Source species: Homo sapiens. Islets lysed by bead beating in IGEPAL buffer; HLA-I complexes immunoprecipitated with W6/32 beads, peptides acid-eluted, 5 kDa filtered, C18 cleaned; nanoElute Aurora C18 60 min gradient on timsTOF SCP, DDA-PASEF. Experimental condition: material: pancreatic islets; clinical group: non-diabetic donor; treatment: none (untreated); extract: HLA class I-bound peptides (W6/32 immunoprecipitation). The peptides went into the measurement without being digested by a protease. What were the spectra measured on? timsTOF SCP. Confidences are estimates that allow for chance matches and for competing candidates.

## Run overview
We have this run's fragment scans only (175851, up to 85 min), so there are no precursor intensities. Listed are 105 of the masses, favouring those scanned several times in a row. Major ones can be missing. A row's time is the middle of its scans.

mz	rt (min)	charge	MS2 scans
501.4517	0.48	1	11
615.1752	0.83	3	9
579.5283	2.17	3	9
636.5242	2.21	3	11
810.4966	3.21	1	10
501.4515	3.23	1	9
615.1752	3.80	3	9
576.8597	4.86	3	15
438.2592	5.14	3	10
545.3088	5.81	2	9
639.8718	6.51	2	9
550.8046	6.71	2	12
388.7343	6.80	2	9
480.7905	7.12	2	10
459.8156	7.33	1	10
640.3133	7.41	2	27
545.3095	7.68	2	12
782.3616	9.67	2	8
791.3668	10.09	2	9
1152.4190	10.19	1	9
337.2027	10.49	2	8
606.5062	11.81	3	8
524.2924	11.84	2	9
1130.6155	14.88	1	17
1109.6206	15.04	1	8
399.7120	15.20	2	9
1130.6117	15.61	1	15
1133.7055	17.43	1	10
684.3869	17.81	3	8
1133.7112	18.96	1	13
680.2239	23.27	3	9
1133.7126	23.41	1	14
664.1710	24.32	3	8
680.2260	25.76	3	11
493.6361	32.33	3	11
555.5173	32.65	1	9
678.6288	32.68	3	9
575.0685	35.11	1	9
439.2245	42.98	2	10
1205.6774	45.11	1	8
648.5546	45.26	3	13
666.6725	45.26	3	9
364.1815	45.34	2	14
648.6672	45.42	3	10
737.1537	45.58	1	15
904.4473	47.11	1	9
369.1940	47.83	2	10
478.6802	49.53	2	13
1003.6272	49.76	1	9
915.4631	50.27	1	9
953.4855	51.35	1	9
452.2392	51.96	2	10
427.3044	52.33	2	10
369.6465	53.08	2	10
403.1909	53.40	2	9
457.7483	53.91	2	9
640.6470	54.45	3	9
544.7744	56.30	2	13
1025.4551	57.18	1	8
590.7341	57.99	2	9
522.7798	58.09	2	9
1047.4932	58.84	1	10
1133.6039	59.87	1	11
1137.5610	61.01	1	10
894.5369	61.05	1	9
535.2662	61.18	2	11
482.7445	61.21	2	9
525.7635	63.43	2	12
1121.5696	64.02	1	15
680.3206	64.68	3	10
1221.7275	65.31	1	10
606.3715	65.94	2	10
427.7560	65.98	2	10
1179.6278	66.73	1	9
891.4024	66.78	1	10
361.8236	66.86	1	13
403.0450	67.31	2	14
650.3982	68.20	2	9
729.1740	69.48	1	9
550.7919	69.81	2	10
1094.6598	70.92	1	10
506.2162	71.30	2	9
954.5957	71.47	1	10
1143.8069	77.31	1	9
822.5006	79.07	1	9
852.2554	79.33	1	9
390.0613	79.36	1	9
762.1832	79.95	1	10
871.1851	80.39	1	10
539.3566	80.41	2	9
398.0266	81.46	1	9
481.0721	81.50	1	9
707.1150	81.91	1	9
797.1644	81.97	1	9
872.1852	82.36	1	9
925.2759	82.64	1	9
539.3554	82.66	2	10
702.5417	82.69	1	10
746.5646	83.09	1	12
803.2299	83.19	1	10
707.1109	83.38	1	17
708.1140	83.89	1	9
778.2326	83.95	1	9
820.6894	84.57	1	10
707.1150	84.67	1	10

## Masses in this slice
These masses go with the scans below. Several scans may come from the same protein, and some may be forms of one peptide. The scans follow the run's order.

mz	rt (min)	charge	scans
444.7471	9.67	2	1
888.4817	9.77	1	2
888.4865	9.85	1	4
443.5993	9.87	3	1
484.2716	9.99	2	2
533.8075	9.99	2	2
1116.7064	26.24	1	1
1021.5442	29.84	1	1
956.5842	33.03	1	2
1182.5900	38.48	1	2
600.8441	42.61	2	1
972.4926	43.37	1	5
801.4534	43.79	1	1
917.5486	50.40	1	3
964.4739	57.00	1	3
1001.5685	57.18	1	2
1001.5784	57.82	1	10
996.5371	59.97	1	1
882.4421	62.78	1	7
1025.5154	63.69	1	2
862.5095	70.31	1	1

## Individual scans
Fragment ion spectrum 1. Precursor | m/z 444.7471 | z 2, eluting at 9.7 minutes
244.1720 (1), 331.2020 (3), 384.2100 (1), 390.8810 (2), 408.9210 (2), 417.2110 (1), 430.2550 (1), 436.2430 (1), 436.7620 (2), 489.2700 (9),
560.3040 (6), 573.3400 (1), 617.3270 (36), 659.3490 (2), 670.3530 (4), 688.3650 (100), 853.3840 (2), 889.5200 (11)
First choice: SIAGASASPK [99%]
Source protein: Desmoplakin (DSP, P15924)
Annotation:
244.1720 (1) (y2), 331.2020 (3) (y3), 384.2100 (1) (?), 390.8810 (2) (?), 408.9210 (2) (?), 417.2110 (1) (?), 430.2550 (1) (?), 436.2430 (1) (?), 436.7620 (2) (?), 489.2700 (9) (y5),
560.3040 (6) (y6), 573.3400 (1) (?), 617.3270 (36) (y7), 659.3490 (2) (?), 670.3530 (4) (y8-18), 688.3650 (100) (y8), 853.3840 (2) (?), 889.5200 (11) (?)

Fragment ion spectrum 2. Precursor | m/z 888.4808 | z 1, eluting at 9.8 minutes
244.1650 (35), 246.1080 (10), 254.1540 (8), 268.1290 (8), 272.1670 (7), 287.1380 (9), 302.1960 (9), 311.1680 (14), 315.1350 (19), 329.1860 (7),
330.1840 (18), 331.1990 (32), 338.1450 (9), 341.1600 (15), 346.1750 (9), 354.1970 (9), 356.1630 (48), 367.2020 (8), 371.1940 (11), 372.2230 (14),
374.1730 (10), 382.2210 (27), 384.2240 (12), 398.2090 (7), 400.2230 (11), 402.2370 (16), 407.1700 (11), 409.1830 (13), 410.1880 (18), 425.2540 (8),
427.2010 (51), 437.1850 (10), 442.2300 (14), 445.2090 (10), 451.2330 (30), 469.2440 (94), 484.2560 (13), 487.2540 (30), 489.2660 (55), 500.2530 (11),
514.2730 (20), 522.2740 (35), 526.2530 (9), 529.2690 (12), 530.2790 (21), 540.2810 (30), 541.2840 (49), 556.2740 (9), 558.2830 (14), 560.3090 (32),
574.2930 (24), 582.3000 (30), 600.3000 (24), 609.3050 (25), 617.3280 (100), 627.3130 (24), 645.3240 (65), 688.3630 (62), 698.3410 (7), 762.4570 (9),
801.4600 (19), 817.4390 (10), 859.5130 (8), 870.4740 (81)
The same neutral mass as scan 1, at another charge and at about the same time. Shared peaks include scan 1's y2, y3, y5, y6, y7 and y8.
First choice: SIAGASASPK [99%]
Source protein: Desmoplakin (DSP, P15924)
Annotation:
244.1650 (35) (y2), 246.1080 (10) (internal SAS), 254.1540 (8) (?), 268.1290 (8) (?), 272.1670 (7) (b3), 287.1380 (9) (internal AGAS), 302.1960 (9) (?), 311.1680 (14) (?), 315.1350 (19) (?), 329.1860 (7) (b4),
330.1840 (18) (?), 331.1990 (32) (y3), 338.1450 (9) (?), 341.1600 (15) (?), 346.1750 (9) (?), 354.1970 (9) (?), 356.1630 (48) (?), 367.2020 (8) (?), 371.1940 (11) (?), 372.2230 (14) (a5),
374.1730 (10) (?), 382.2210 (27) (b5-18), 384.2240 (12) (y4-18), 398.2090 (7) (?), 400.2230 (11) (b5), 402.2370 (16) (y4), 407.1700 (11) (?), 409.1830 (13) (?), 410.1880 (18) (?), 425.2540 (8) (?),
427.2010 (51) (?), 437.1850 (10) (?), 442.2300 (14) (?), 445.2090 (10) (?), 451.2330 (30) (?), 469.2440 (94) (b6-18), 484.2560 (13) (?), 487.2540 (30) (b6), 489.2660 (55) (y5), 500.2530 (11) (?),
514.2730 (20) (?), 522.2740 (35) (?), 526.2530 (9) (?), 529.2690 (12) (?), 530.2790 (21) (?), 540.2810 (30) (b7-18), 541.2840 (49) (?), 556.2740 (9) (?), 558.2830 (14) (b7), 560.3090 (32) (y6),
574.2930 (24) (?), 582.3000 (30) (?), 600.3000 (24) (y7-17), 609.3050 (25) (?), 617.3280 (100) (y7), 627.3130 (24) (b8-18), 645.3240 (65) (b8), 688.3630 (62) (y8), 698.3410 (7) (?), 762.4570 (9) (?),
801.4600 (19) (y9), 817.4390 (10) (?), 859.5130 (8) (?), 870.4740 (81) (prec-18)

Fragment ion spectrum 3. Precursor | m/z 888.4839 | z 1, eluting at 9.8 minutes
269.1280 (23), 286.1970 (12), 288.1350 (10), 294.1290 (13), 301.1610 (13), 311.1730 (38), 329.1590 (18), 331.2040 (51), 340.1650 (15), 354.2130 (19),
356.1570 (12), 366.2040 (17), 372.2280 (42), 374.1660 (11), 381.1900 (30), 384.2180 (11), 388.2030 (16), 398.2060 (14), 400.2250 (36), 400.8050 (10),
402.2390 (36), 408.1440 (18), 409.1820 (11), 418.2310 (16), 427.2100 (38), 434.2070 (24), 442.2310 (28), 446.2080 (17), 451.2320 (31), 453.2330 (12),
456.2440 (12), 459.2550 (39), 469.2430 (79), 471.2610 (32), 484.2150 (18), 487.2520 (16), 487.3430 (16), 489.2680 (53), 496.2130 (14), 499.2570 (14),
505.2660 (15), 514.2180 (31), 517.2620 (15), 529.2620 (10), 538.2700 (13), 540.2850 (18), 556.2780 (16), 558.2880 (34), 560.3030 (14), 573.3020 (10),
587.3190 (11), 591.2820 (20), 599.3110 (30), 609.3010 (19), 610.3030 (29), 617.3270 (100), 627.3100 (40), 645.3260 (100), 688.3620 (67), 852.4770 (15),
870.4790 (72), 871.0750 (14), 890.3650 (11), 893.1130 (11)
The same neutral mass as scan 1, in a different charge state and at about the same time. Recurring here: scan 1's y3, y5, y6, y7 and y8.
First choice: SIAGASASPK [99%]
Source protein: Desmoplakin (DSP, P15924)
Annotation:
269.1280 (23) (?), 286.1970 (12) (?), 288.1350 (10) (?), 294.1290 (13) (?), 301.1610 (13) (?), 311.1730 (38) (?), 329.1590 (18) (?), 331.2040 (51) (y3), 340.1650 (15) (?), 354.2130 (19) (?),
356.1570 (12) (?), 366.2040 (17) (?), 372.2280 (42) (a5), 374.1660 (11) (?), 381.1900 (30) (?), 384.2180 (11) (?), 388.2030 (16) (?), 398.2060 (14) (?), 400.2250 (36) (b5), 400.8050 (10) (?),
402.2390 (36) (y4), 408.1440 (18) (?), 409.1820 (11) (?), 418.2310 (16) (?), 427.2100 (38) (?), 434.2070 (24) (?), 442.2310 (28) (?), 446.2080 (17) (?), 451.2320 (31) (?), 453.2330 (12) (?),
456.2440 (12) (?), 459.2550 (39) (a6), 469.2430 (79) (b6-18), 471.2610 (32) (y5-18), 484.2150 (18) (?), 487.2520 (16) (b6), 487.3430 (16) (?), 489.2680 (53) (y5), 496.2130 (14) (?), 499.2570 (14) (?),
505.2660 (15) (?), 514.2180 (31) (?), 517.2620 (15) (?), 529.2620 (10) (?), 538.2700 (13) (?), 540.2850 (18) (b7-18), 556.2780 (16) (?), 558.2880 (34) (b7), 560.3030 (14) (y6), 573.3020 (10) (?),
587.3190 (11) (?), 591.2820 (20) (?), 599.3110 (30) (y7-18), 609.3010 (19) (?), 610.3030 (29) (?), 617.3270 (100) (y7), 627.3100 (40) (b8-18), 645.3260 (100) (b8), 688.3620 (67) (y8), 852.4770 (15) (?),
870.4790 (72) (prec-18), 871.0750 (14) (?), 890.3650 (11) (?), 893.1130 (11) (?)

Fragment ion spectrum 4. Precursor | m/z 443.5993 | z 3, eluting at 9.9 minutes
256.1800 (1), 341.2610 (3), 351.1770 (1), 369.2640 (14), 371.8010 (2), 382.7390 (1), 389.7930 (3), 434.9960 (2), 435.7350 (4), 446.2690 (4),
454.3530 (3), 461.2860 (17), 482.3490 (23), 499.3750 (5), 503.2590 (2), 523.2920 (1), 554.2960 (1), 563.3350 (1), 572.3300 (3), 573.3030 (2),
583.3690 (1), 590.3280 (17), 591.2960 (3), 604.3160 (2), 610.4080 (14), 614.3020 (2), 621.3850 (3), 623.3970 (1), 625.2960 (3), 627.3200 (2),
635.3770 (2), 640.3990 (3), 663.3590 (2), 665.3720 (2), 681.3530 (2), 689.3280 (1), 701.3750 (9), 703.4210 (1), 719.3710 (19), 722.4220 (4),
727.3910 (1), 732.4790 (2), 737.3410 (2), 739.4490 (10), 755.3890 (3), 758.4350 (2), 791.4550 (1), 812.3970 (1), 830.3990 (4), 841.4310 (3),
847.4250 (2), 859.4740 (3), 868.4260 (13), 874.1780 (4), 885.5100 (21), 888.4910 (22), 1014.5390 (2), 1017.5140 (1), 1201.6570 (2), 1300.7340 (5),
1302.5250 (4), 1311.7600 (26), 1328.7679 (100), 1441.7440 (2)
First choice: RVLLQEEGTRK [99%]
Source protein: Desmoplakin (DSP, P15924)
Annotation:
256.1800 (1) (b2), 341.2610 (3) (?), 351.1770 (1) (?), 369.2640 (14) (b3), 371.8010 (2) (?), 382.7390 (1) (?), 389.7930 (3) (?), 434.9960 (2) (?), 435.7350 (4) (?), 446.2690 (4) (?),
454.3530 (3) (a4), 461.2860 (17) (y4), 482.3490 (23) (b4), 499.3750 (5) (?), 503.2590 (2) (?), 523.2920 (1) (?), 554.2960 (1) (?), 563.3350 (1) (?), 572.3300 (3) (?), 573.3030 (2) (y5-17),
583.3690 (1) (?), 590.3280 (17) (y5), 591.2960 (3) (?), 604.3160 (2) (?), 610.4080 (14) (b5), 614.3020 (2) (?), 621.3850 (3) (?), 623.3970 (1) (?), 625.2960 (3) (?), 627.3200 (2) (?),
635.3770 (2) (?), 640.3990 (3) (?), 663.3590 (2) (?), 665.3720 (2) (?), 681.3530 (2) (?), 689.3280 (1) (?), 701.3750 (9) (?), 703.4210 (1) (?), 719.3710 (19) (y6), 722.4220 (4) (b6-17),
727.3910 (1) (?), 732.4790 (2) (?), 737.3410 (2) (?), 739.4490 (10) (b6), 755.3890 (3) (?), 758.4350 (2) (?), 791.4550 (1) (?), 812.3970 (1) (?), 830.3990 (4) (y7-17), 841.4310 (3) (?),
847.4250 (2) (y7), 859.4740 (3) (?), 868.4260 (13) (?), 874.1780 (4) (?), 885.5100 (21) (?), 888.4910 (22) (?), 1014.5390 (2) (?), 1017.5140 (1) (?), 1201.6570 (2) (?), 1300.7340 (5) (?),
1302.5250 (4) (?), 1311.7600 (26) (?), 1328.7679 (100) (prec), 1441.7440 (2) (?)

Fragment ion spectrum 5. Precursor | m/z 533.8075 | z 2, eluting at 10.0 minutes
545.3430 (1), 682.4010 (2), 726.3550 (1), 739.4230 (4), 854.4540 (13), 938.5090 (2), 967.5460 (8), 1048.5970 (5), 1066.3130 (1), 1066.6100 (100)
First choice: VLDGHLREK [99%]
Source protein: Desmoplakin (DSP, P15924)
Annotation:
545.3430 (1) (y4), 682.4010 (2) (y5), 726.3550 (1) (?), 739.4230 (4) (y6), 854.4540 (13) (y7), 938.5090 (2) (?), 967.5460 (8) (y8), 1048.5970 (5) (?), 1066.3130 (1) (?), 1066.6100 (100) (prec)

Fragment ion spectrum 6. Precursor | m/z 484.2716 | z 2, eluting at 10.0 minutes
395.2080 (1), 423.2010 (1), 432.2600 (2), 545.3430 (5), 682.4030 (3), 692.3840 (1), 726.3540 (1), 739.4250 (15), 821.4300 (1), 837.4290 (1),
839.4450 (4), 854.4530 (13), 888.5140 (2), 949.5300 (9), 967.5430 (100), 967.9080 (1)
Compared with scan 5, this peptide measures about 99.07 Da lighter. The peaks in common include that scan's y4, y5, y6 and y7.
First choice: LDGHLREK [99%]
Source protein: Desmoplakin (DSP, P15924)
Annotation:
395.2080 (1) (a4), 423.2010 (1) (b4), 432.2600 (2) (y3), 545.3430 (5) (y4), 682.4030 (3) (y5), 692.3840 (1) (b6), 726.3540 (1) (?), 739.4250 (15) (y6), 821.4300 (1) (b7), 837.4290 (1) (y7-17),
839.4450 (4) (?), 854.4530 (13) (y7), 888.5140 (2) (?), 949.5300 (9) (?), 967.5430 (100) (prec), 967.9080 (1) (?)

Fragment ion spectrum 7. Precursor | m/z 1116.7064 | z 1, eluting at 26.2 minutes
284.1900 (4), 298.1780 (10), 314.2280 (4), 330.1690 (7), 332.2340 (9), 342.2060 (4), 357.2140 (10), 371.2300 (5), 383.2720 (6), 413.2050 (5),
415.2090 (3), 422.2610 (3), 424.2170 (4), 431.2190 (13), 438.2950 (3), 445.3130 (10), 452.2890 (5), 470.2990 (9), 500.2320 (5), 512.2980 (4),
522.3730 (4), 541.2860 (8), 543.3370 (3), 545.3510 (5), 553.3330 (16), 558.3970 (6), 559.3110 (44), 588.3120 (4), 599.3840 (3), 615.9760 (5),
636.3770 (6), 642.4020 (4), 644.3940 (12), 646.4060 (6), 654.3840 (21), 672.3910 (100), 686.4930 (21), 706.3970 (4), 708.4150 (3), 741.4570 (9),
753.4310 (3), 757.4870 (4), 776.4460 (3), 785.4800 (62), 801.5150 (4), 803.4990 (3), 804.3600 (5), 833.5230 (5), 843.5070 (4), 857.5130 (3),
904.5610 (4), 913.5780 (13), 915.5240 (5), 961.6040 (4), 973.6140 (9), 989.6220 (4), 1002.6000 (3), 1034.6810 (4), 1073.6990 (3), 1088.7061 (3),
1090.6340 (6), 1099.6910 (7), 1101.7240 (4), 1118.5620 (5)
First choice: TTLDKLLKGK [99%]
Source protein: Desmoplakin (DSP, P15924)
Annotation:
284.1900 (4) (?), 298.1780 (10) (?), 314.2280 (4) (?), 330.1690 (7) (internal TLD), 332.2340 (9) (y3), 342.2060 (4) (?), 357.2140 (10) (internal LDK), 371.2300 (5) (?), 383.2720 (6) (?), 413.2050 (5) (?),
415.2090 (3) (?), 422.2610 (3) (?), 424.2170 (4) (?), 431.2190 (13) (b4), 438.2950 (3) (?), 445.3130 (10) (y4), 452.2890 (5) (?), 470.2990 (9) (internal LDKL), 500.2320 (5) (?), 512.2980 (4) (?),
522.3730 (4) (?), 541.2860 (8) (b5-18), 543.3370 (3) (?), 545.3510 (5) (?), 553.3330 (16) (?), 558.3970 (6) (y5), 559.3110 (44) (b5), 588.3120 (4) (?), 599.3840 (3) (?), 615.9760 (5) (?),
636.3770 (6) (?), 642.4020 (4) (?), 644.3940 (12) (a6), 646.4060 (6) (?), 654.3840 (21) (b6-18), 672.3910 (100) (b6), 686.4930 (21) (y6), 706.3970 (4) (?), 708.4150 (3) (?), 741.4570 (9) (?),
753.4310 (3) (?), 757.4870 (4) (a7), 776.4460 (3) (?), 785.4800 (62) (b7), 801.5150 (4) (y7), 803.4990 (3) (?), 804.3600 (5) (?), 833.5230 (5) (?), 843.5070 (4) (?), 857.5130 (3) (?),
904.5610 (4) (?), 913.5780 (13) (b8), 915.5240 (5) (?), 961.6040 (4) (?), 973.6140 (9) (?), 989.6220 (4) (?), 1002.6000 (3) (?), 1034.6810 (4) (?), 1073.6990 (3) (?), 1088.7061 (3) (?),
1090.6340 (6) (?), 1099.6910 (7) (prec-17), 1101.7240 (4) (?), 1118.5620 (5) (?)

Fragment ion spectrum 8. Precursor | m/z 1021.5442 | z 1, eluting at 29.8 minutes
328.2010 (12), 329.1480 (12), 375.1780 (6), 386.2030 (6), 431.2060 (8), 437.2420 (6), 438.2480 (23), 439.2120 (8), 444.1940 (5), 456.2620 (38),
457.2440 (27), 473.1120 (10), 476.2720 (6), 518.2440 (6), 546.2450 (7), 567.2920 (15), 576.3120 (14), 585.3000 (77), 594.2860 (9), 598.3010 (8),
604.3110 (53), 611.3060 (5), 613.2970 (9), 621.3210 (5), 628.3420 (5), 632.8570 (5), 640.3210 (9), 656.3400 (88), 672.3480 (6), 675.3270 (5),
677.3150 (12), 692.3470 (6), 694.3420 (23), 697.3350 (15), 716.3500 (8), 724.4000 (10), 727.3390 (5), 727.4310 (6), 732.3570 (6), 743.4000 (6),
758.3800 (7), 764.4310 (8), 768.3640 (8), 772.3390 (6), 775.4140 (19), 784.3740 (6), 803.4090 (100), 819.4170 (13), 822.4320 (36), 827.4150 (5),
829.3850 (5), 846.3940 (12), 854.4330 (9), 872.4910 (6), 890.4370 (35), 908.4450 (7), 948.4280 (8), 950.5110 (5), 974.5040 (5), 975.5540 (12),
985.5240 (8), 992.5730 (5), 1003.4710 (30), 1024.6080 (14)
First choice: AQKQEAFSI [99%]
Source protein: Desmoplakin (DSP, P15924)
Annotation:
328.2010 (12) (b3), 329.1480 (12) (internal QEA), 375.1780 (6) (?), 386.2030 (6) (internal KQE), 431.2060 (8) (?), 437.2420 (6) (y4), 438.2480 (23) (b4-18), 439.2120 (8) (?), 444.1940 (5) (?), 456.2620 (38) (b4),
457.2440 (27) (internal KQEA), 473.1120 (10) (?), 476.2720 (6) (?), 518.2440 (6) (?), 546.2450 (7) (?), 567.2920 (15) (b5-18), 576.3120 (14) (?), 585.3000 (77) (b5), 594.2860 (9) (?), 598.3010 (8) (?),
604.3110 (53) (?), 611.3060 (5) (?), 613.2970 (9) (?), 621.3210 (5) (?), 628.3420 (5) (a6), 632.8570 (5) (?), 640.3210 (9) (?), 656.3400 (88) (b6), 672.3480 (6) (?), 675.3270 (5) (?),
677.3150 (12) (y6-17), 692.3470 (6) (?), 694.3420 (23) (y6), 697.3350 (15) (?), 716.3500 (8) (?), 724.4000 (10) (?), 727.3390 (5) (?), 727.4310 (6) (?), 732.3570 (6) (?), 743.4000 (6) (?),
758.3800 (7) (?), 764.4310 (8) (?), 768.3640 (8) (?), 772.3390 (6) (?), 775.4140 (19) (a7), 784.3740 (6) (?), 803.4090 (100) (b7), 819.4170 (13) (?), 822.4320 (36) (y7), 827.4150 (5) (?),
829.3850 (5) (?), 846.3940 (12) (?), 854.4330 (9) (?), 872.4910 (6) (?), 890.4370 (35) (b8), 908.4450 (7) (?), 948.4280 (8) (?), 950.5110 (5) (y8), 974.5040 (5) (?), 975.5540 (12) (?),
985.5240 (8) (?), 992.5730 (5) (?), 1003.4710 (30) (?), 1024.6080 (14) (?)

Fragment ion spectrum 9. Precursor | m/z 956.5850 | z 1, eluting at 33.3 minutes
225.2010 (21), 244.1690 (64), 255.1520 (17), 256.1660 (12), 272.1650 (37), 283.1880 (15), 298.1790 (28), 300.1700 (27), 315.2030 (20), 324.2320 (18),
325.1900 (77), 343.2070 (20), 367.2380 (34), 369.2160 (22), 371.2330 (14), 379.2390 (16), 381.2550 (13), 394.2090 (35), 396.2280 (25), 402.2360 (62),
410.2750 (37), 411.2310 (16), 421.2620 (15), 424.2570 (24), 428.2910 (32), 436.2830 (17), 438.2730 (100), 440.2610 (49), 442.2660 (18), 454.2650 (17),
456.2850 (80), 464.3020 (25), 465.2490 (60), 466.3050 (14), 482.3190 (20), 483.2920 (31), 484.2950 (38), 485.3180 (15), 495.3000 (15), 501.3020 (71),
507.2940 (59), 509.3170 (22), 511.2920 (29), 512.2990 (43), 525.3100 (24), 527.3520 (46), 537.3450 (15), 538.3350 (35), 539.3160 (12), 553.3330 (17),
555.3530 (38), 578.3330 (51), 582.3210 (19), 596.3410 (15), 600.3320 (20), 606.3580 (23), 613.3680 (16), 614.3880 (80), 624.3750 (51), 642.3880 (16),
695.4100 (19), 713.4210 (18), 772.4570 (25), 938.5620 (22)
First choice: ALASLVSAPK [99%]
Source protein: Solute carrier family 12 member 2 (SLC12A2, P55011) (or a close relative)
Annotation:
225.2010 (21) (?), 244.1690 (64) (y2), 255.1520 (17) (?), 256.1660 (12) (b3), 272.1650 (37) (internal LAS), 283.1880 (15) (?), 298.1790 (28) (?), 300.1700 (27) (?), 315.2030 (20) (y3), 324.2320 (18) (?),
325.1900 (77) (?), 343.2070 (20) (?), 367.2380 (34) (?), 369.2160 (22) (?), 371.2330 (14) (internal ASLV), 379.2390 (16) (?), 381.2550 (13) (?), 394.2090 (35) (?), 396.2280 (25) (?), 402.2360 (62) (y4),
410.2750 (37) (?), 411.2310 (16) (?), 421.2620 (15) (?), 424.2570 (24) (?), 428.2910 (32) (a5), 436.2830 (17) (?), 438.2730 (100) (b5-18), 440.2610 (49) (?), 442.2660 (18) (?), 454.2650 (17) (?),
456.2850 (80) (b5), 464.3020 (25) (?), 465.2490 (60) (?), 466.3050 (14) (?), 482.3190 (20) (?), 483.2920 (31) (y5-18), 484.2950 (38) (?), 485.3180 (15) (?), 495.3000 (15) (?), 501.3020 (71) (y5),
507.2940 (59) (?), 509.3170 (22) (?), 511.2920 (29) (?), 512.2990 (43) (?), 525.3100 (24) (?), 527.3520 (46) (a6), 537.3450 (15) (b6-18), 538.3350 (35) (?), 539.3160 (12) (?), 553.3330 (17) (?),
555.3530 (38) (b6), 578.3330 (51) (?), 582.3210 (19) (?), 596.3410 (15) (?), 600.3320 (20) (?), 606.3580 (23) (?), 613.3680 (16) (?), 614.3880 (80) (y6), 624.3750 (51) (b7-18), 642.3880 (16) (b7),
695.4100 (19) (b8-18), 713.4210 (18) (b8), 772.4570 (25) (y8), 938.5620 (22) (prec-18)

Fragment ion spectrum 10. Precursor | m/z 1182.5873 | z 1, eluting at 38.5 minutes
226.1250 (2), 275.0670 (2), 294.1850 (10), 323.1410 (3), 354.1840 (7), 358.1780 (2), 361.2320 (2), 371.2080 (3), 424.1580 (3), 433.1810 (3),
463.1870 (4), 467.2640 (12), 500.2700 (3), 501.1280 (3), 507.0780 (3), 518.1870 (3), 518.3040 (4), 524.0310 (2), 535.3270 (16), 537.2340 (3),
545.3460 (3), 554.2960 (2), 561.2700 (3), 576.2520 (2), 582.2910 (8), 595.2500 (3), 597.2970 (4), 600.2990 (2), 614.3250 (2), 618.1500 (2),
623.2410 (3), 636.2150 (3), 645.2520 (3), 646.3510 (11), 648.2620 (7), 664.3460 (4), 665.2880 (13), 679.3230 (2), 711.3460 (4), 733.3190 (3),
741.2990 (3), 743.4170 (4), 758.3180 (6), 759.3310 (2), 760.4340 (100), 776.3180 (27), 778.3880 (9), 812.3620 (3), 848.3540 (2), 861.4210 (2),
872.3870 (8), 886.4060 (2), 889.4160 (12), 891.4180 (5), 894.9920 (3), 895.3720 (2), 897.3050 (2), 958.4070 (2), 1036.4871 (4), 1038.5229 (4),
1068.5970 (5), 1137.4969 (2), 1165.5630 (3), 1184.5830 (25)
First choice: GSYDPQQIFK [99%]
Source protein: E3 ubiquitin-protein ligase TRAF7 (TRAF7, Q6Q0C0)
Annotation:
226.1250 (2) (?), 275.0670 (2) (?), 294.1850 (10) (y2), 323.1410 (3) (?), 354.1840 (7) (internal PQQ), 358.1780 (2) (?), 361.2320 (2) (?), 371.2080 (3) (?), 424.1580 (3) (?), 433.1810 (3) (?),
463.1870 (4) (internal SYDP), 467.2640 (12) (internal PQQI), 500.2700 (3) (?), 501.1280 (3) (?), 507.0780 (3) (?), 518.1870 (3) (?), 518.3040 (4) (?), 524.0310 (2) (?), 535.3270 (16) (y4), 537.2340 (3) (?),
545.3460 (3) (?), 554.2960 (2) (?), 561.2700 (3) (?), 576.2520 (2) (?), 582.2910 (8) (?), 595.2500 (3) (?), 597.2970 (4) (?), 600.2990 (2) (?), 614.3250 (2) (internal PQQIF), 618.1500 (2) (?),
623.2410 (3) (?), 636.2150 (3) (?), 645.2520 (3) (?), 646.3510 (11) (y5-17), 648.2620 (7) (b6), 664.3460 (4) (?), 665.2880 (13) (?), 679.3230 (2) (?), 711.3460 (4) (?), 733.3190 (3) (?),
741.2990 (3) (?), 743.4170 (4) (y6-17), 758.3180 (6) (b7-18), 759.3310 (2) (b7-18+i), 760.4340 (100) (y6), 776.3180 (27) (b7), 778.3880 (9) (?), 812.3620 (3) (?), 848.3540 (2) (?), 861.4210 (2) (a8),
872.3870 (8) (b8-17), 886.4060 (2) (?), 889.4160 (12) (b8), 891.4180 (5) (?), 894.9920 (3) (?), 895.3720 (2) (?), 897.3050 (2) (?), 958.4070 (2) (?), 1036.4871 (4) (b9), 1038.5229 (4) (y8),
1068.5970 (5) (?), 1137.4969 (2) (?), 1165.5630 (3) (prec-17), 1184.5830 (25) (?)

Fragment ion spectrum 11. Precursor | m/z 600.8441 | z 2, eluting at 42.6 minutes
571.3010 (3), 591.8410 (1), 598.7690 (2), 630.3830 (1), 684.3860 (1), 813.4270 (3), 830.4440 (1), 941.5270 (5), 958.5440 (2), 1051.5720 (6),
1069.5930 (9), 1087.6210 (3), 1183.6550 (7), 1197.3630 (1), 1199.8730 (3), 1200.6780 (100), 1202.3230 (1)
First choice: RLWDLEKQI [99%]
Source protein: Desmoplakin (DSP, P15924)
Annotation:
571.3010 (3) (b4), 591.8410 (1) (prec-18^2), 598.7690 (2) (?), 630.3830 (1) (y5), 684.3860 (1) (b5), 813.4270 (3) (b6), 830.4440 (1) (?), 941.5270 (5) (b7), 958.5440 (2) (?), 1051.5720 (6) (b8-18),
1069.5930 (9) (b8), 1087.6210 (3) (?), 1183.6550 (7) (?), 1197.3630 (1) (?), 1199.8730 (3) (?), 1200.6780 (100) (prec), 1202.3230 (1) (?)

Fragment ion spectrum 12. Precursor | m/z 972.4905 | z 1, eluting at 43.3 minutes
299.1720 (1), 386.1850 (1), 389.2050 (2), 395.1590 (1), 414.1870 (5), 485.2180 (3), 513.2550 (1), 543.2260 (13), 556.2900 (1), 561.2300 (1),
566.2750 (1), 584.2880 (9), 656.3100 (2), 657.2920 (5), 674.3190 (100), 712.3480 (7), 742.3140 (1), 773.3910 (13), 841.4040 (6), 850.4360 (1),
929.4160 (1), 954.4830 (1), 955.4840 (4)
First choice: AQVPGMQEI [99%]
Source protein: Mannose-1-phosphate guanylyltransferase regulatory subunit alpha (GMPPA, Q96IJ6)
Annotation:
299.1720 (1) (b3), 386.1850 (1) (?), 389.2050 (2) (y3), 395.1590 (1) (?), 414.1870 (5) (internal PGMQ), 485.2180 (3) (?), 513.2550 (1) (?), 543.2260 (13) (internal PGMQE), 556.2900 (1) (a6), 561.2300 (1) (?),
566.2750 (1) (b6-18), 584.2880 (9) (b6), 656.3100 (2) (y6-18), 657.2920 (5) (y6-17), 674.3190 (100) (y6), 712.3480 (7) (b7), 742.3140 (1) (?), 773.3910 (13) (y7), 841.4040 (6) (?), 850.4360 (1) (?),
929.4160 (1) (?), 954.4830 (1) (prec-18), 955.4840 (4) (?)

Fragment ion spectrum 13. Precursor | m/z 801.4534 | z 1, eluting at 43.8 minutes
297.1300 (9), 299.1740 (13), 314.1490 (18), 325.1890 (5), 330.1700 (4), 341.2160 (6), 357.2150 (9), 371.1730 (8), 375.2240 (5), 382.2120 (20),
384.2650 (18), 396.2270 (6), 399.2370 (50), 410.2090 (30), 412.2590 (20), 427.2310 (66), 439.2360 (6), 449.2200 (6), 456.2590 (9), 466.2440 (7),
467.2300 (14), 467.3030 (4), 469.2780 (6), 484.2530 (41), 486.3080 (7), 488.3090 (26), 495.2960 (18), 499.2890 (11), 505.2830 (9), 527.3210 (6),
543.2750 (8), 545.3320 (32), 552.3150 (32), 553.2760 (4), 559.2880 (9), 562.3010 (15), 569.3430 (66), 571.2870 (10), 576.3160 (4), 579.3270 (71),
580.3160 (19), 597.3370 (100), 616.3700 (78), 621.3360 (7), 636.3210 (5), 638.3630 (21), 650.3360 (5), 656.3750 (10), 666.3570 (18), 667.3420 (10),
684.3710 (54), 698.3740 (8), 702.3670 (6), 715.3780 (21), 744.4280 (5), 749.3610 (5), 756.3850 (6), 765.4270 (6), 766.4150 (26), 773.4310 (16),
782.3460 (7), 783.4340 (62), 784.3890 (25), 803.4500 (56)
First choice: GQAGIGLSV [95%]
Source protein: Solute carrier family 12 member 2 (SLC12A2, P55011)
Annotation:
297.1300 (9) (?), 299.1740 (13) (internal AGIG), 314.1490 (18) (b4), 325.1890 (5) (?), 330.1700 (4) (?), 341.2160 (6) (internal GIGL), 357.2150 (9) (y4-18), 371.1730 (8) (?), 375.2240 (5) (y4), 382.2120 (20) (?),
384.2650 (18) (?), 396.2270 (6) (?), 399.2370 (50) (a5), 410.2090 (30) (b5-17), 412.2590 (20) (?), 427.2310 (66) (b5), 439.2360 (6) (?), 449.2200 (6) (?), 456.2590 (9) (a6), 466.2440 (7) (b6-18),
467.2300 (14) (b6-17), 467.3030 (4) (?), 469.2780 (6) (?), 484.2530 (41) (b6), 486.3080 (7) (?), 488.3090 (26) (y5), 495.2960 (18) (?), 499.2890 (11) (?), 505.2830 (9) (?), 527.3210 (6) (y6-18),
543.2750 (8) (?), 545.3320 (32) (y6), 552.3150 (32) (?), 553.2760 (4) (?), 559.2880 (9) (?), 562.3010 (15) (?), 569.3430 (66) (a7), 571.2870 (10) (?), 576.3160 (4) (?), 579.3270 (71) (b7-18),
580.3160 (19) (b7-17), 597.3370 (100) (b7), 616.3700 (78) (y7), 621.3360 (7) (?), 636.3210 (5) (?), 638.3630 (21) (?), 650.3360 (5) (?), 656.3750 (10) (a8), 666.3570 (18) (b8-18), 667.3420 (10) (b8-17),
684.3710 (54) (b8), 698.3740 (8) (?), 702.3670 (6) (?), 715.3780 (21) (?), 744.4280 (5) (y8), 749.3610 (5) (?), 756.3850 (6) (?), 765.4270 (6) (?), 766.4150 (26) (?), 773.4310 (16) (?),
782.3460 (7) (?), 783.4340 (62) (prec-18), 784.3890 (25) (?), 803.4500 (56) (?)

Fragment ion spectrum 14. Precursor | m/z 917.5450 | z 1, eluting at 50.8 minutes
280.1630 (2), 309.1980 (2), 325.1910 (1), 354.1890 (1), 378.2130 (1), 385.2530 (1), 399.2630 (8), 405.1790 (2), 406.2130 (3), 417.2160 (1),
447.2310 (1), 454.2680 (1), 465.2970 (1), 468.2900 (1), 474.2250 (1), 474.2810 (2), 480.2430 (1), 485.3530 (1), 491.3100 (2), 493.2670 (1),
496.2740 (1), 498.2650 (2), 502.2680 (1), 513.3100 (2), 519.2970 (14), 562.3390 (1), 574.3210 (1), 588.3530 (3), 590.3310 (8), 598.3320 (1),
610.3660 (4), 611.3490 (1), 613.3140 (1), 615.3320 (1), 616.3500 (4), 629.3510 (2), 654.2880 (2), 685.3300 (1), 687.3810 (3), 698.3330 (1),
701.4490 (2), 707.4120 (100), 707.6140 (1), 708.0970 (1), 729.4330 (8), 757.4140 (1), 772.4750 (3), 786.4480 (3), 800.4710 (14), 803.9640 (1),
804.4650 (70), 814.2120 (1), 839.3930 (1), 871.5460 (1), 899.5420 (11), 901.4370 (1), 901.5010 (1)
First choice: IPPPNPLAV [99%]
Source protein: Desmoplakin (DSP, P15924)
Annotation:
280.1630 (2) (?), 309.1980 (2) (?), 325.1910 (1) (internal NPL), 354.1890 (1) (?), 378.2130 (1) (?), 385.2530 (1) (?), 399.2630 (8) (y4), 405.1790 (2) (?), 406.2130 (3) (internal PPPN), 417.2160 (1) (?),
447.2310 (1) (?), 454.2680 (1) (?), 465.2970 (1) (?), 468.2900 (1) (?), 474.2250 (1) (?), 474.2810 (2) (?), 480.2430 (1) (?), 485.3530 (1) (?), 491.3100 (2) (?), 493.2670 (1) (?),
496.2740 (1) (y5-17), 498.2650 (2) (?), 502.2680 (1) (b5-17), 513.3100 (2) (y5), 519.2970 (14) (b5), 562.3390 (1) (?), 574.3210 (1) (?), 588.3530 (3) (a6), 590.3310 (8) (internal PPNPLA), 598.3320 (1) (b6-18),
610.3660 (4) (y6), 611.3490 (1) (?), 613.3140 (1) (?), 615.3320 (1) (?), 616.3500 (4) (b6), 629.3510 (2) (?), 654.2880 (2) (?), 685.3300 (1) (?), 687.3810 (3) (?), 698.3330 (1) (?),
701.4490 (2) (a7), 707.4120 (100) (y7), 707.6140 (1) (?), 708.0970 (1) (?), 729.4330 (8) (b7), 757.4140 (1) (?), 772.4750 (3) (a8), 786.4480 (3) (?), 800.4710 (14) (b8), 803.9640 (1) (?),
804.4650 (70) (y8), 814.2120 (1) (?), 839.3930 (1) (?), 871.5460 (1) (?), 899.5420 (11) (prec-18), 901.4370 (1) (?), 901.5010 (1) (?)

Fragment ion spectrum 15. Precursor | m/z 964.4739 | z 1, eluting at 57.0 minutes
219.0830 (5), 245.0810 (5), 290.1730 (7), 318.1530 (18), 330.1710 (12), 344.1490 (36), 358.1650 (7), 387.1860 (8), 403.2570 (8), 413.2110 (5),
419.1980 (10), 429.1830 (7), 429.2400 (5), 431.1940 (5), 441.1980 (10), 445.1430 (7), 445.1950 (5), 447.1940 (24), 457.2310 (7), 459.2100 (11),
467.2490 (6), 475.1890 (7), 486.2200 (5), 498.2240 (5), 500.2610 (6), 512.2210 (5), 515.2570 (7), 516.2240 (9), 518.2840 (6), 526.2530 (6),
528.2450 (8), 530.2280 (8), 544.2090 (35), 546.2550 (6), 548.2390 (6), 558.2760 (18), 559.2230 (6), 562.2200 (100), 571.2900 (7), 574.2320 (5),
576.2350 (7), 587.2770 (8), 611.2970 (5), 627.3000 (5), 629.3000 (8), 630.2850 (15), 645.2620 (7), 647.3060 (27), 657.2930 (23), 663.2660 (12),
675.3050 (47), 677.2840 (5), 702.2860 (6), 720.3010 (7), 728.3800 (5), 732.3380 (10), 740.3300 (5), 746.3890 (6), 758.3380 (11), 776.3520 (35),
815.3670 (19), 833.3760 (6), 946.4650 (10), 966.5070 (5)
First choice: SMVEDITGL [99%]
Source protein: Desmoplakin (DSP, P15924)
Annotation:
219.0830 (5) (b2), 245.0810 (5) (internal ED), 290.1730 (7) (y3), 318.1530 (18) (b3), 330.1710 (12) (internal DIT), 344.1490 (36) (internal VED), 358.1650 (7) (internal EDI), 387.1860 (8) (internal DITG), 403.2570 (8) (y4), 413.2110 (5) (?),
419.1980 (10) (a4), 429.1830 (7) (b4-18), 429.2400 (5) (?), 431.1940 (5) (?), 441.1980 (10) (?), 445.1430 (7) (?), 445.1950 (5) (?), 447.1940 (24) (b4), 457.2310 (7) (internal VEDI), 459.2100 (11) (internal EDIT),
467.2490 (6) (?), 475.1890 (7) (internal MVED), 486.2200 (5) (?), 498.2240 (5) (?), 500.2610 (6) (?), 512.2210 (5) (?), 515.2570 (7) (?), 516.2240 (9) (?), 518.2840 (6) (y5), 526.2530 (6) (?),
528.2450 (8) (?), 530.2280 (8) (?), 544.2090 (35) (b5-18), 546.2550 (6) (?), 548.2390 (6) (?), 558.2760 (18) (?), 559.2230 (6) (?), 562.2200 (100) (b5), 571.2900 (7) (?), 574.2320 (5) (?),
576.2350 (7) (?), 587.2770 (8) (?), 611.2970 (5) (?), 627.3000 (5) (?), 629.3000 (8) (?), 630.2850 (15) (?), 645.2620 (7) (?), 647.3060 (27) (a6), 657.2930 (23) (b6-18), 663.2660 (12) (?),
675.3050 (47) (b6), 677.2840 (5) (?), 702.2860 (6) (?), 720.3010 (7) (?), 728.3800 (5) (y7-18), 732.3380 (10) (?), 740.3300 (5) (?), 746.3890 (6) (y7), 758.3380 (11) (b7-18), 776.3520 (35) (b7),
815.3670 (19) (b8-18), 833.3760 (6) (b8), 946.4650 (10) (prec-18), 966.5070 (5) (?)

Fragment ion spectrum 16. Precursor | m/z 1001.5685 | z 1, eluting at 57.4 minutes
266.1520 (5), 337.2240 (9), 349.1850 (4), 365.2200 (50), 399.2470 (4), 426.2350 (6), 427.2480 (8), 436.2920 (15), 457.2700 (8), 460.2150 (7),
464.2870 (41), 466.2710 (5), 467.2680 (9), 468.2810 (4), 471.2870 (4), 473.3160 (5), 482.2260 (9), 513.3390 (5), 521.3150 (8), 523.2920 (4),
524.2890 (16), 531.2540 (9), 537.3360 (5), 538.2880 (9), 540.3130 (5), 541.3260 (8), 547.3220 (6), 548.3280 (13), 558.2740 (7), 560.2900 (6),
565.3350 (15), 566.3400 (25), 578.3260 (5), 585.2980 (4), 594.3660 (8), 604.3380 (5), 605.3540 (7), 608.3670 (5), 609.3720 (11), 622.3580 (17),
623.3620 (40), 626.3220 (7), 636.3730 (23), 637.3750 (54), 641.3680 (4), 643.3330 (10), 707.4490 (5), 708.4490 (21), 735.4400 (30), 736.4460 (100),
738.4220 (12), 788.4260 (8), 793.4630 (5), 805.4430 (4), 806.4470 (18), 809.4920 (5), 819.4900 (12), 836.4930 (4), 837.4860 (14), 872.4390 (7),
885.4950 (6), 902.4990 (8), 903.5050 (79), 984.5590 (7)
First choice: VPPAVTGITF [99%]
Source protein: Fructose-bisphosphate aldolase A (ALDOA, P04075)
Annotation:
266.1520 (5) (internal PPA), 337.2240 (9) (a4), 349.1850 (4) (?), 365.2200 (50) (b4), 399.2470 (4) (?), 426.2350 (6) (internal PAVTG), 427.2480 (8) (?), 436.2920 (15) (a5), 457.2700 (8) (?), 460.2150 (7) (?),
464.2870 (41) (b5), 466.2710 (5) (internal PPAVT), 467.2680 (9) (?), 468.2810 (4) (?), 471.2870 (4) (?), 473.3160 (5) (?), 482.2260 (9) (?), 513.3390 (5) (?), 521.3150 (8) (?), 523.2920 (4) (internal PPAVTG),
524.2890 (16) (?), 531.2540 (9) (?), 537.3360 (5) (a6), 538.2880 (9) (y5), 540.3130 (5) (?), 541.3260 (8) (?), 547.3220 (6) (b6-18), 548.3280 (13) (?), 558.2740 (7) (?), 560.2900 (6) (?),
565.3350 (15) (b6), 566.3400 (25) (?), 578.3260 (5) (?), 585.2980 (4) (?), 594.3660 (8) (a7), 604.3380 (5) (?), 605.3540 (7) (?), 608.3670 (5) (?), 609.3720 (11) (?), 622.3580 (17) (b7),
623.3620 (40) (?), 626.3220 (7) (?), 636.3730 (23) (?), 637.3750 (54) (?), 641.3680 (4) (?), 643.3330 (10) (?), 707.4490 (5) (a8), 708.4490 (21) (?), 735.4400 (30) (b8), 736.4460 (100) (?),
738.4220 (12) (?), 788.4260 (8) (?), 793.4630 (5) (?), 805.4430 (4) (y8), 806.4470 (18) (?), 809.4920 (5) (?), 819.4900 (12) (?), 836.4930 (4) (b9), 837.4860 (14) (?), 872.4390 (7) (?),
885.4950 (6) (?), 902.4990 (8) (y9), 903.5050 (79) (?), 984.5590 (7) (?)

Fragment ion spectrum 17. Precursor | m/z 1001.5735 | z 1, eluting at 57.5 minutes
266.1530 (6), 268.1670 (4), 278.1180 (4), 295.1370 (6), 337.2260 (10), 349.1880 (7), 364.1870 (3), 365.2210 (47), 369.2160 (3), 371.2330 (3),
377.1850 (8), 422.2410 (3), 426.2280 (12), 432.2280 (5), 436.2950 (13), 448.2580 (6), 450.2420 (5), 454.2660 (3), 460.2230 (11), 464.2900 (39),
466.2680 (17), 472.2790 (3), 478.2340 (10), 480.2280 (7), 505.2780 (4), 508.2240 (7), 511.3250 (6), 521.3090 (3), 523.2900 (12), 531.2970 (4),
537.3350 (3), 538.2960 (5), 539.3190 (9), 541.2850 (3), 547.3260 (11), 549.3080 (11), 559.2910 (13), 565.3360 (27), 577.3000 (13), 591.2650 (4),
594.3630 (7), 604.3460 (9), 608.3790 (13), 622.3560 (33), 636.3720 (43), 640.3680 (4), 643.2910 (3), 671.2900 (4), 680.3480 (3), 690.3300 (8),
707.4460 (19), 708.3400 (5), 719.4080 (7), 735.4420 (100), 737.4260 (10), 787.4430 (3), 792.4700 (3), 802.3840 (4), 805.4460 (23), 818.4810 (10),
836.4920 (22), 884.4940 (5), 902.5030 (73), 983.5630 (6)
The same precursor as scan 16 and at about the same time. Recurring here: that scan's b5, b6, b7, b8, b9, y5, y8 and y9.
First choice: VPPAVTGITF [99%]
Source protein: Fructose-bisphosphate aldolase A (ALDOA, P04075)
Annotation:
266.1530 (6) (internal PPA), 268.1670 (4) (internal PAV), 278.1180 (4) (?), 295.1370 (6) (?), 337.2260 (10) (a4), 349.1880 (7) (?), 364.1870 (3) (?), 365.2210 (47) (b4), 369.2160 (3) (internal PAVT), 371.2330 (3) (internal VTGI),
377.1850 (8) (?), 422.2410 (3) (?), 426.2280 (12) (?), 432.2280 (5) (?), 436.2950 (13) (a5), 448.2580 (6) (?), 450.2420 (5) (?), 454.2660 (3) (?), 460.2230 (11) (?), 464.2900 (39) (b5),
466.2680 (17) (internal PPAVT), 472.2790 (3) (?), 478.2340 (10) (?), 480.2280 (7) (?), 505.2780 (4) (?), 508.2240 (7) (?), 511.3250 (6) (?), 521.3090 (3) (?), 523.2900 (12) (internal PPAVTG), 531.2970 (4) (?),
537.3350 (3) (a6), 538.2960 (5) (y5), 539.3190 (9) (internal PAVTGI), 541.2850 (3) (?), 547.3260 (11) (b6-18), 549.3080 (11) (?), 559.2910 (13) (?), 565.3360 (27) (b6), 577.3000 (13) (?), 591.2650 (4) (?),
594.3630 (7) (a7), 604.3460 (9) (b7-18), 608.3790 (13) (?), 622.3560 (33) (b7), 636.3720 (43) (?), 640.3680 (4) (?), 643.2910 (3) (?), 671.2900 (4) (?), 680.3480 (3) (?), 690.3300 (8) (?),
707.4460 (19) (a8), 708.3400 (5) (?), 719.4080 (7) (?), 735.4420 (100) (b8), 737.4260 (10) (?), 787.4430 (3) (y8-18), 792.4700 (3) (?), 802.3840 (4) (?), 805.4460 (23) (y8), 818.4810 (10) (b9-18),
836.4920 (22) (b9), 884.4940 (5) (y9-18), 902.5030 (73) (y9), 983.5630 (6) (prec-18)
Looks chimeric with: TVYGGVMYI [z=1] - b3 364.1870, b5 478.2340, b6 577.3000, b7 708.3400, y7 802.3840

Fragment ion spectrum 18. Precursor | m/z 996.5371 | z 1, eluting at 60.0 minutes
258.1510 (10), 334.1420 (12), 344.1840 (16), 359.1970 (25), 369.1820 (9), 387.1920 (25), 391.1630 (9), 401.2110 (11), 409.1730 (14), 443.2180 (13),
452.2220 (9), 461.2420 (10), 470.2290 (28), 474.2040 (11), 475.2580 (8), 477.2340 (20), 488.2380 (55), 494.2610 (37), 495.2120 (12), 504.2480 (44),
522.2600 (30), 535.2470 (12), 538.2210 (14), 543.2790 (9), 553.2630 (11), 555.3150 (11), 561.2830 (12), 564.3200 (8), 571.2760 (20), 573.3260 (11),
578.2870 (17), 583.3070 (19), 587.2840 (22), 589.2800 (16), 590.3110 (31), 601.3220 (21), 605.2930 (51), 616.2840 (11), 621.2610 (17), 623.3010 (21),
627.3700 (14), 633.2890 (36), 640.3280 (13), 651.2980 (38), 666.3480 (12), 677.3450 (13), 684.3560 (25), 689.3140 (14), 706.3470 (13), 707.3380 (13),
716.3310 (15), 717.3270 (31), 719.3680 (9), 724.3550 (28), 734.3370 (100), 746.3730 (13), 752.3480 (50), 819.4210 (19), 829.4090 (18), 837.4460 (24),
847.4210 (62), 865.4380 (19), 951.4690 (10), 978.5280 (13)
First choice: YTSGLETLL [99%]
Source protein: Desmoplakin (DSP, P15924)
Annotation:
258.1510 (10) (?), 334.1420 (12) (?), 344.1840 (16) (internal LET), 359.1970 (25) (internal TSGL), 369.1820 (9) (?), 387.1920 (25) (internal SGLE), 391.1630 (9) (b4-18), 401.2110 (11) (internal GLET), 409.1730 (14) (b4), 443.2180 (13) (?),
452.2220 (9) (?), 461.2420 (10) (?), 470.2290 (28) (?), 474.2040 (11) (?), 475.2580 (8) (?), 477.2340 (20) (?), 488.2380 (55) (?), 494.2610 (37) (a5), 495.2120 (12) (?), 504.2480 (44) (b5-18),
522.2600 (30) (b5), 535.2470 (12) (?), 538.2210 (14) (?), 543.2790 (9) (?), 553.2630 (11) (?), 555.3150 (11) (?), 561.2830 (12) (?), 564.3200 (8) (?), 571.2760 (20) (?), 573.3260 (11) (?),
578.2870 (17) (?), 583.3070 (19) (?), 587.2840 (22) (?), 589.2800 (16) (?), 590.3110 (31) (?), 601.3220 (21) (?), 605.2930 (51) (?), 616.2840 (11) (?), 621.2610 (17) (?), 623.3010 (21) (a6),
627.3700 (14) (y6-18), 633.2890 (36) (b6-18), 640.3280 (13) (?), 651.2980 (38) (b6), 666.3480 (12) (?), 677.3450 (13) (?), 684.3560 (25) (?), 689.3140 (14) (?), 706.3470 (13) (?), 707.3380 (13) (?),
716.3310 (15) (?), 717.3270 (31) (?), 719.3680 (9) (?), 724.3550 (28) (a7), 734.3370 (100) (b7-18), 746.3730 (13) (?), 752.3480 (50) (b7), 819.4210 (19) (?), 829.4090 (18) (?), 837.4460 (24) (a8),
847.4210 (62) (b8-18), 865.4380 (19) (b8), 951.4690 (10) (?), 978.5280 (13) (prec-18)

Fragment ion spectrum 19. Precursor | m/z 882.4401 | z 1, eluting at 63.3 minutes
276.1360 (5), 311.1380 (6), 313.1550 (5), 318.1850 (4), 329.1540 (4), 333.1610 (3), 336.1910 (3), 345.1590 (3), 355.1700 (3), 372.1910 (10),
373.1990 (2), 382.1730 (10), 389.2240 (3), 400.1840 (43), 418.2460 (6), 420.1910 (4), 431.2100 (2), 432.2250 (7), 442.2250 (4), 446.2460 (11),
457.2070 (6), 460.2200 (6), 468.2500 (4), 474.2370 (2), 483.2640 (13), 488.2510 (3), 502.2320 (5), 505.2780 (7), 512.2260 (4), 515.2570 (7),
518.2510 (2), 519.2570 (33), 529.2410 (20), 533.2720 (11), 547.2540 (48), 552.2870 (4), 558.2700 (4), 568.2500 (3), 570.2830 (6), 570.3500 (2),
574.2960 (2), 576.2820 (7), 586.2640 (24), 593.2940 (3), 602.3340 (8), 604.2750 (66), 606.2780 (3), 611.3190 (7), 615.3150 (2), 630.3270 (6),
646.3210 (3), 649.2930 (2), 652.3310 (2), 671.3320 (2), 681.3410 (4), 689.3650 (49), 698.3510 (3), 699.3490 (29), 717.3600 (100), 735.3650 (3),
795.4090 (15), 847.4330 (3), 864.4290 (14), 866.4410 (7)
First choice: SPSGAFGLF [99%]
Source protein: AP-3 complex subunit beta-1 (AP3B1, O00203)
Annotation:
276.1360 (5) (internal GAF), 311.1380 (6) (b4-18), 313.1550 (5) (internal PSGA), 318.1850 (4) (y3-18), 329.1540 (4) (b4), 333.1610 (3) (internal GAFG), 336.1910 (3) (y3), 345.1590 (3) (?), 355.1700 (3) (?), 372.1910 (10) (a5),
373.1990 (2) (a5+i), 382.1730 (10) (b5-18), 389.2240 (3) (internal AFGL), 400.1840 (43) (b5), 418.2460 (6) (?), 420.1910 (4) (?), 431.2100 (2) (?), 432.2250 (7) (?), 442.2250 (4) (?), 446.2460 (11) (?),
457.2070 (6) (?), 460.2200 (6) (internal PSGAF), 468.2500 (4) (?), 474.2370 (2) (?), 483.2640 (13) (y4), 488.2510 (3) (?), 502.2320 (5) (?), 505.2780 (7) (?), 512.2260 (4) (?), 515.2570 (7) (?),
518.2510 (2) (?), 519.2570 (33) (a6), 529.2410 (20) (b6-18), 533.2720 (11) (?), 547.2540 (48) (b6), 552.2870 (4) (?), 558.2700 (4) (?), 568.2500 (3) (?), 570.2830 (6) (?), 570.3500 (2) (?),
574.2960 (2) (?), 576.2820 (7) (a7), 586.2640 (24) (b7-18), 593.2940 (3) (?), 602.3340 (8) (?), 604.2750 (66) (b7), 606.2780 (3) (?), 611.3190 (7) (y6), 615.3150 (2) (?), 630.3270 (6) (?),
646.3210 (3) (?), 649.2930 (2) (?), 652.3310 (2) (?), 671.3320 (2) (?), 681.3410 (4) (?), 689.3650 (49) (a8), 698.3510 (3) (y7), 699.3490 (29) (b8-18), 717.3600 (100) (b8), 735.3650 (3) (?),
795.4090 (15) (y8), 847.4330 (3) (?), 864.4290 (14) (prec-18), 866.4410 (7) (?)

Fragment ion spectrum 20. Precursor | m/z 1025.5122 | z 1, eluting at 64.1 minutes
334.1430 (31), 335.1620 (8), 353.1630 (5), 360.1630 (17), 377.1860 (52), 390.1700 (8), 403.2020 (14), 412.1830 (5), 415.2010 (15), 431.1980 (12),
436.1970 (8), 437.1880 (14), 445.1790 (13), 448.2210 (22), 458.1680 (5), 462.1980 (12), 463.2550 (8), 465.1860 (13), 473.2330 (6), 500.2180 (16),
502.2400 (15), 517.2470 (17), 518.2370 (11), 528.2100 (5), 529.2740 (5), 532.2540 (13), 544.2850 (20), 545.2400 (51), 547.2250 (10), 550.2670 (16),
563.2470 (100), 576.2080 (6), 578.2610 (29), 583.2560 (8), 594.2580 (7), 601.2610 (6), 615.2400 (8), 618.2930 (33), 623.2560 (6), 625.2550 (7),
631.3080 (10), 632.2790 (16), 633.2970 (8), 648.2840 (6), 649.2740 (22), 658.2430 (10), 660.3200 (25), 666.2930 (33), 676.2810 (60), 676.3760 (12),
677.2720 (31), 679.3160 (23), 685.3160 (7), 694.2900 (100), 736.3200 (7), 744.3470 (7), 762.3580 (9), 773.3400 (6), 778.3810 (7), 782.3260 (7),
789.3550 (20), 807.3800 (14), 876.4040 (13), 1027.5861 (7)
First choice: TQFADMISL [99%]
Source protein: Desmoplakin (DSP, P15924)
Annotation:
334.1430 (31) (internal FAD), 335.1620 (8) (?), 353.1630 (5) (?), 360.1630 (17) (internal DMI), 377.1860 (52) (b3), 390.1700 (8) (?), 403.2020 (14) (?), 412.1830 (5) (?), 415.2010 (15) (?), 431.1980 (12) (b4-17),
436.1970 (8) (?), 437.1880 (14) (?), 445.1790 (13) (?), 448.2210 (22) (b4), 458.1680 (5) (?), 462.1980 (12) (internal QFAD), 463.2550 (8) (y4), 465.1860 (13) (internal FADM), 473.2330 (6) (?), 500.2180 (16) (?),
502.2400 (15) (?), 517.2470 (17) (?), 518.2370 (11) (?), 528.2100 (5) (?), 529.2740 (5) (?), 532.2540 (13) (?), 544.2850 (20) (?), 545.2400 (51) (b5-18), 547.2250 (10) (?), 550.2670 (16) (?),
563.2470 (100) (b5), 576.2080 (6) (?), 578.2610 (29) (?), 583.2560 (8) (?), 594.2580 (7) (?), 601.2610 (6) (?), 615.2400 (8) (?), 618.2930 (33) (?), 623.2560 (6) (?), 625.2550 (7) (?),
631.3080 (10) (y6-18), 632.2790 (16) (?), 633.2970 (8) (?), 648.2840 (6) (?), 649.2740 (22) (?), 658.2430 (10) (?), 660.3200 (25) (?), 666.2930 (33) (a6), 676.2810 (60) (b6-18), 676.3760 (12) (?),
677.2720 (31) (b6-17), 679.3160 (23) (?), 685.3160 (7) (?), 694.2900 (100) (b6), 736.3200 (7) (?), 744.3470 (7) (?), 762.3580 (9) (?), 773.3400 (6) (?), 778.3810 (7) (y7-18), 782.3260 (7) (?),
789.3550 (20) (b7-18), 807.3800 (14) (b7), 876.4040 (13) (b8-18), 1027.5861 (7) (?)

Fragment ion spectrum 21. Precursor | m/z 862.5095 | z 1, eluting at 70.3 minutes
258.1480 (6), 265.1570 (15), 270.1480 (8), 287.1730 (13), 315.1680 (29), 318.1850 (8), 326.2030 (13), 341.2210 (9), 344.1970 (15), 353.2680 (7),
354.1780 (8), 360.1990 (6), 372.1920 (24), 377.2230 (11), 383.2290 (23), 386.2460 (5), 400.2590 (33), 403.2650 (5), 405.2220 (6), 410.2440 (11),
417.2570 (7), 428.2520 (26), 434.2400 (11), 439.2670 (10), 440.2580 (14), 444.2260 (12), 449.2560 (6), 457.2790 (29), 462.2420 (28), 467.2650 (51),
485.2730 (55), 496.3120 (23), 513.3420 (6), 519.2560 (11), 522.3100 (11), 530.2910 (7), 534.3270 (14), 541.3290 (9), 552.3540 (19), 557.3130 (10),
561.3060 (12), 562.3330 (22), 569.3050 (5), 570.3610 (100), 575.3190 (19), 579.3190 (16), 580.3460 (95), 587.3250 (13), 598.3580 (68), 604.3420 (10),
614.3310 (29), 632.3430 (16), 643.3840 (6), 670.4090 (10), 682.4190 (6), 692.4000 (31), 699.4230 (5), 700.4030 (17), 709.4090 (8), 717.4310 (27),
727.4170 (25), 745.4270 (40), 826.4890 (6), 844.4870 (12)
First choice: GLLGSGLFV [98%]
Source protein: Dolichyl-diphosphooligosaccharide--protein glycosyltransferase subunit KCP2 (KRTCAP2, Q8N6L1)
Annotation:
258.1480 (6) (internal LGS), 265.1570 (15) (y2), 270.1480 (8) (?), 287.1730 (13) (?), 315.1680 (29) (internal LGSG), 318.1850 (8) (internal GLF), 326.2030 (13) (?), 341.2210 (9) (b4), 344.1970 (15) (?), 353.2680 (7) (?),
354.1780 (8) (?), 360.1990 (6) (?), 372.1920 (24) (?), 377.2230 (11) (?), 383.2290 (23) (?), 386.2460 (5) (?), 400.2590 (33) (a5), 403.2650 (5) (?), 405.2220 (6) (?), 410.2440 (11) (b5-18),
417.2570 (7) (y4-18), 428.2520 (26) (b5), 434.2400 (11) (?), 439.2670 (10) (?), 440.2580 (14) (?), 444.2260 (12) (?), 449.2560 (6) (?), 457.2790 (29) (a6), 462.2420 (28) (?), 467.2650 (51) (b6-18),
485.2730 (55) (b6), 496.3120 (23) (?), 513.3420 (6) (?), 519.2560 (11) (?), 522.3100 (11) (?), 530.2910 (7) (?), 534.3270 (14) (?), 541.3290 (9) (?), 552.3540 (19) (?), 557.3130 (10) (?),
561.3060 (12) (y6-18), 562.3330 (22) (?), 569.3050 (5) (?), 570.3610 (100) (a7), 575.3190 (19) (?), 579.3190 (16) (y6), 580.3460 (95) (b7-18), 587.3250 (13) (?), 598.3580 (68) (b7), 604.3420 (10) (?),
614.3310 (29) (?), 632.3430 (16) (?), 643.3840 (6) (?), 670.4090 (10) (?), 682.4190 (6) (?), 692.4000 (31) (y7), 699.4230 (5) (?), 700.4030 (17) (?), 709.4090 (8) (?), 717.4310 (27) (a8),
727.4170 (25) (b8-18), 745.4270 (40) (b8), 826.4890 (6) (?), 844.4870 (12) (?)

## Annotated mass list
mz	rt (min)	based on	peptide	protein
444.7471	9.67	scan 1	SIAGASASPK	DSP
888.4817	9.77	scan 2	SIAGASASPK	DSP
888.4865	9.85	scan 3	SIAGASASPK	DSP
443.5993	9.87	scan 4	RVLLQEEGTRK	DSP
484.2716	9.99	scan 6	LDGHLREK	DSP
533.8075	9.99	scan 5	VLDGHLREK	DSP
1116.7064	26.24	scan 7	TTLDKLLKGK	DSP
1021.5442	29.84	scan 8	AQKQEAFSI	DSP
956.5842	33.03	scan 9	ALASLVSAPK	SLC12A2 (or a close relative)
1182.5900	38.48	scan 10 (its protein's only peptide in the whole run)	GSYDPQQIFK	TRAF7 (rests on one peptide)
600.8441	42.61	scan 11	RLWDLEKQI	DSP
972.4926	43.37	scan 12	AQVPGMQEI	GMPPA
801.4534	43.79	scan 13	GQAGIGLSV	SLC12A2
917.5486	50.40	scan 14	IPPPNPLAV	DSP
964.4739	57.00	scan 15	SMVEDITGL	DSP
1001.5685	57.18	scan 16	VPPAVTGITF	ALDOA
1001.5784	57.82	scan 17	VPPAVTGITF	ALDOA
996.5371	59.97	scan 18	YTSGLETLL	DSP
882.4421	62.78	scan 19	SPSGAFGLF	AP3B1
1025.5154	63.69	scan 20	TQFADMISL	DSP
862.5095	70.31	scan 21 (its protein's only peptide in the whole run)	GLLGSGLFV	KRTCAP2 (rests on one peptide)

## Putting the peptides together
- Scans 1, 2, 3, 4, 5, 6, 7, 8, 11, 14, 15, 18 and 20: 11 peptides of Desmoplakin (DSP, P15924). These scans cover residues 306-314, 512-520, 877-885, 968-976, 1175-1185, 1639-1647, 1989-1998, 2017-2026, 2555-2563 and 2792-2800 of its 2871 residues.
- Scans 9 and 13: 2 peptides of Solute carrier family 12 member 2 (SLC12A2, P55011). These scans cover residues 313-321 and 615-624 of its 1212 residues. 1 of the peptides could also come from a close relative.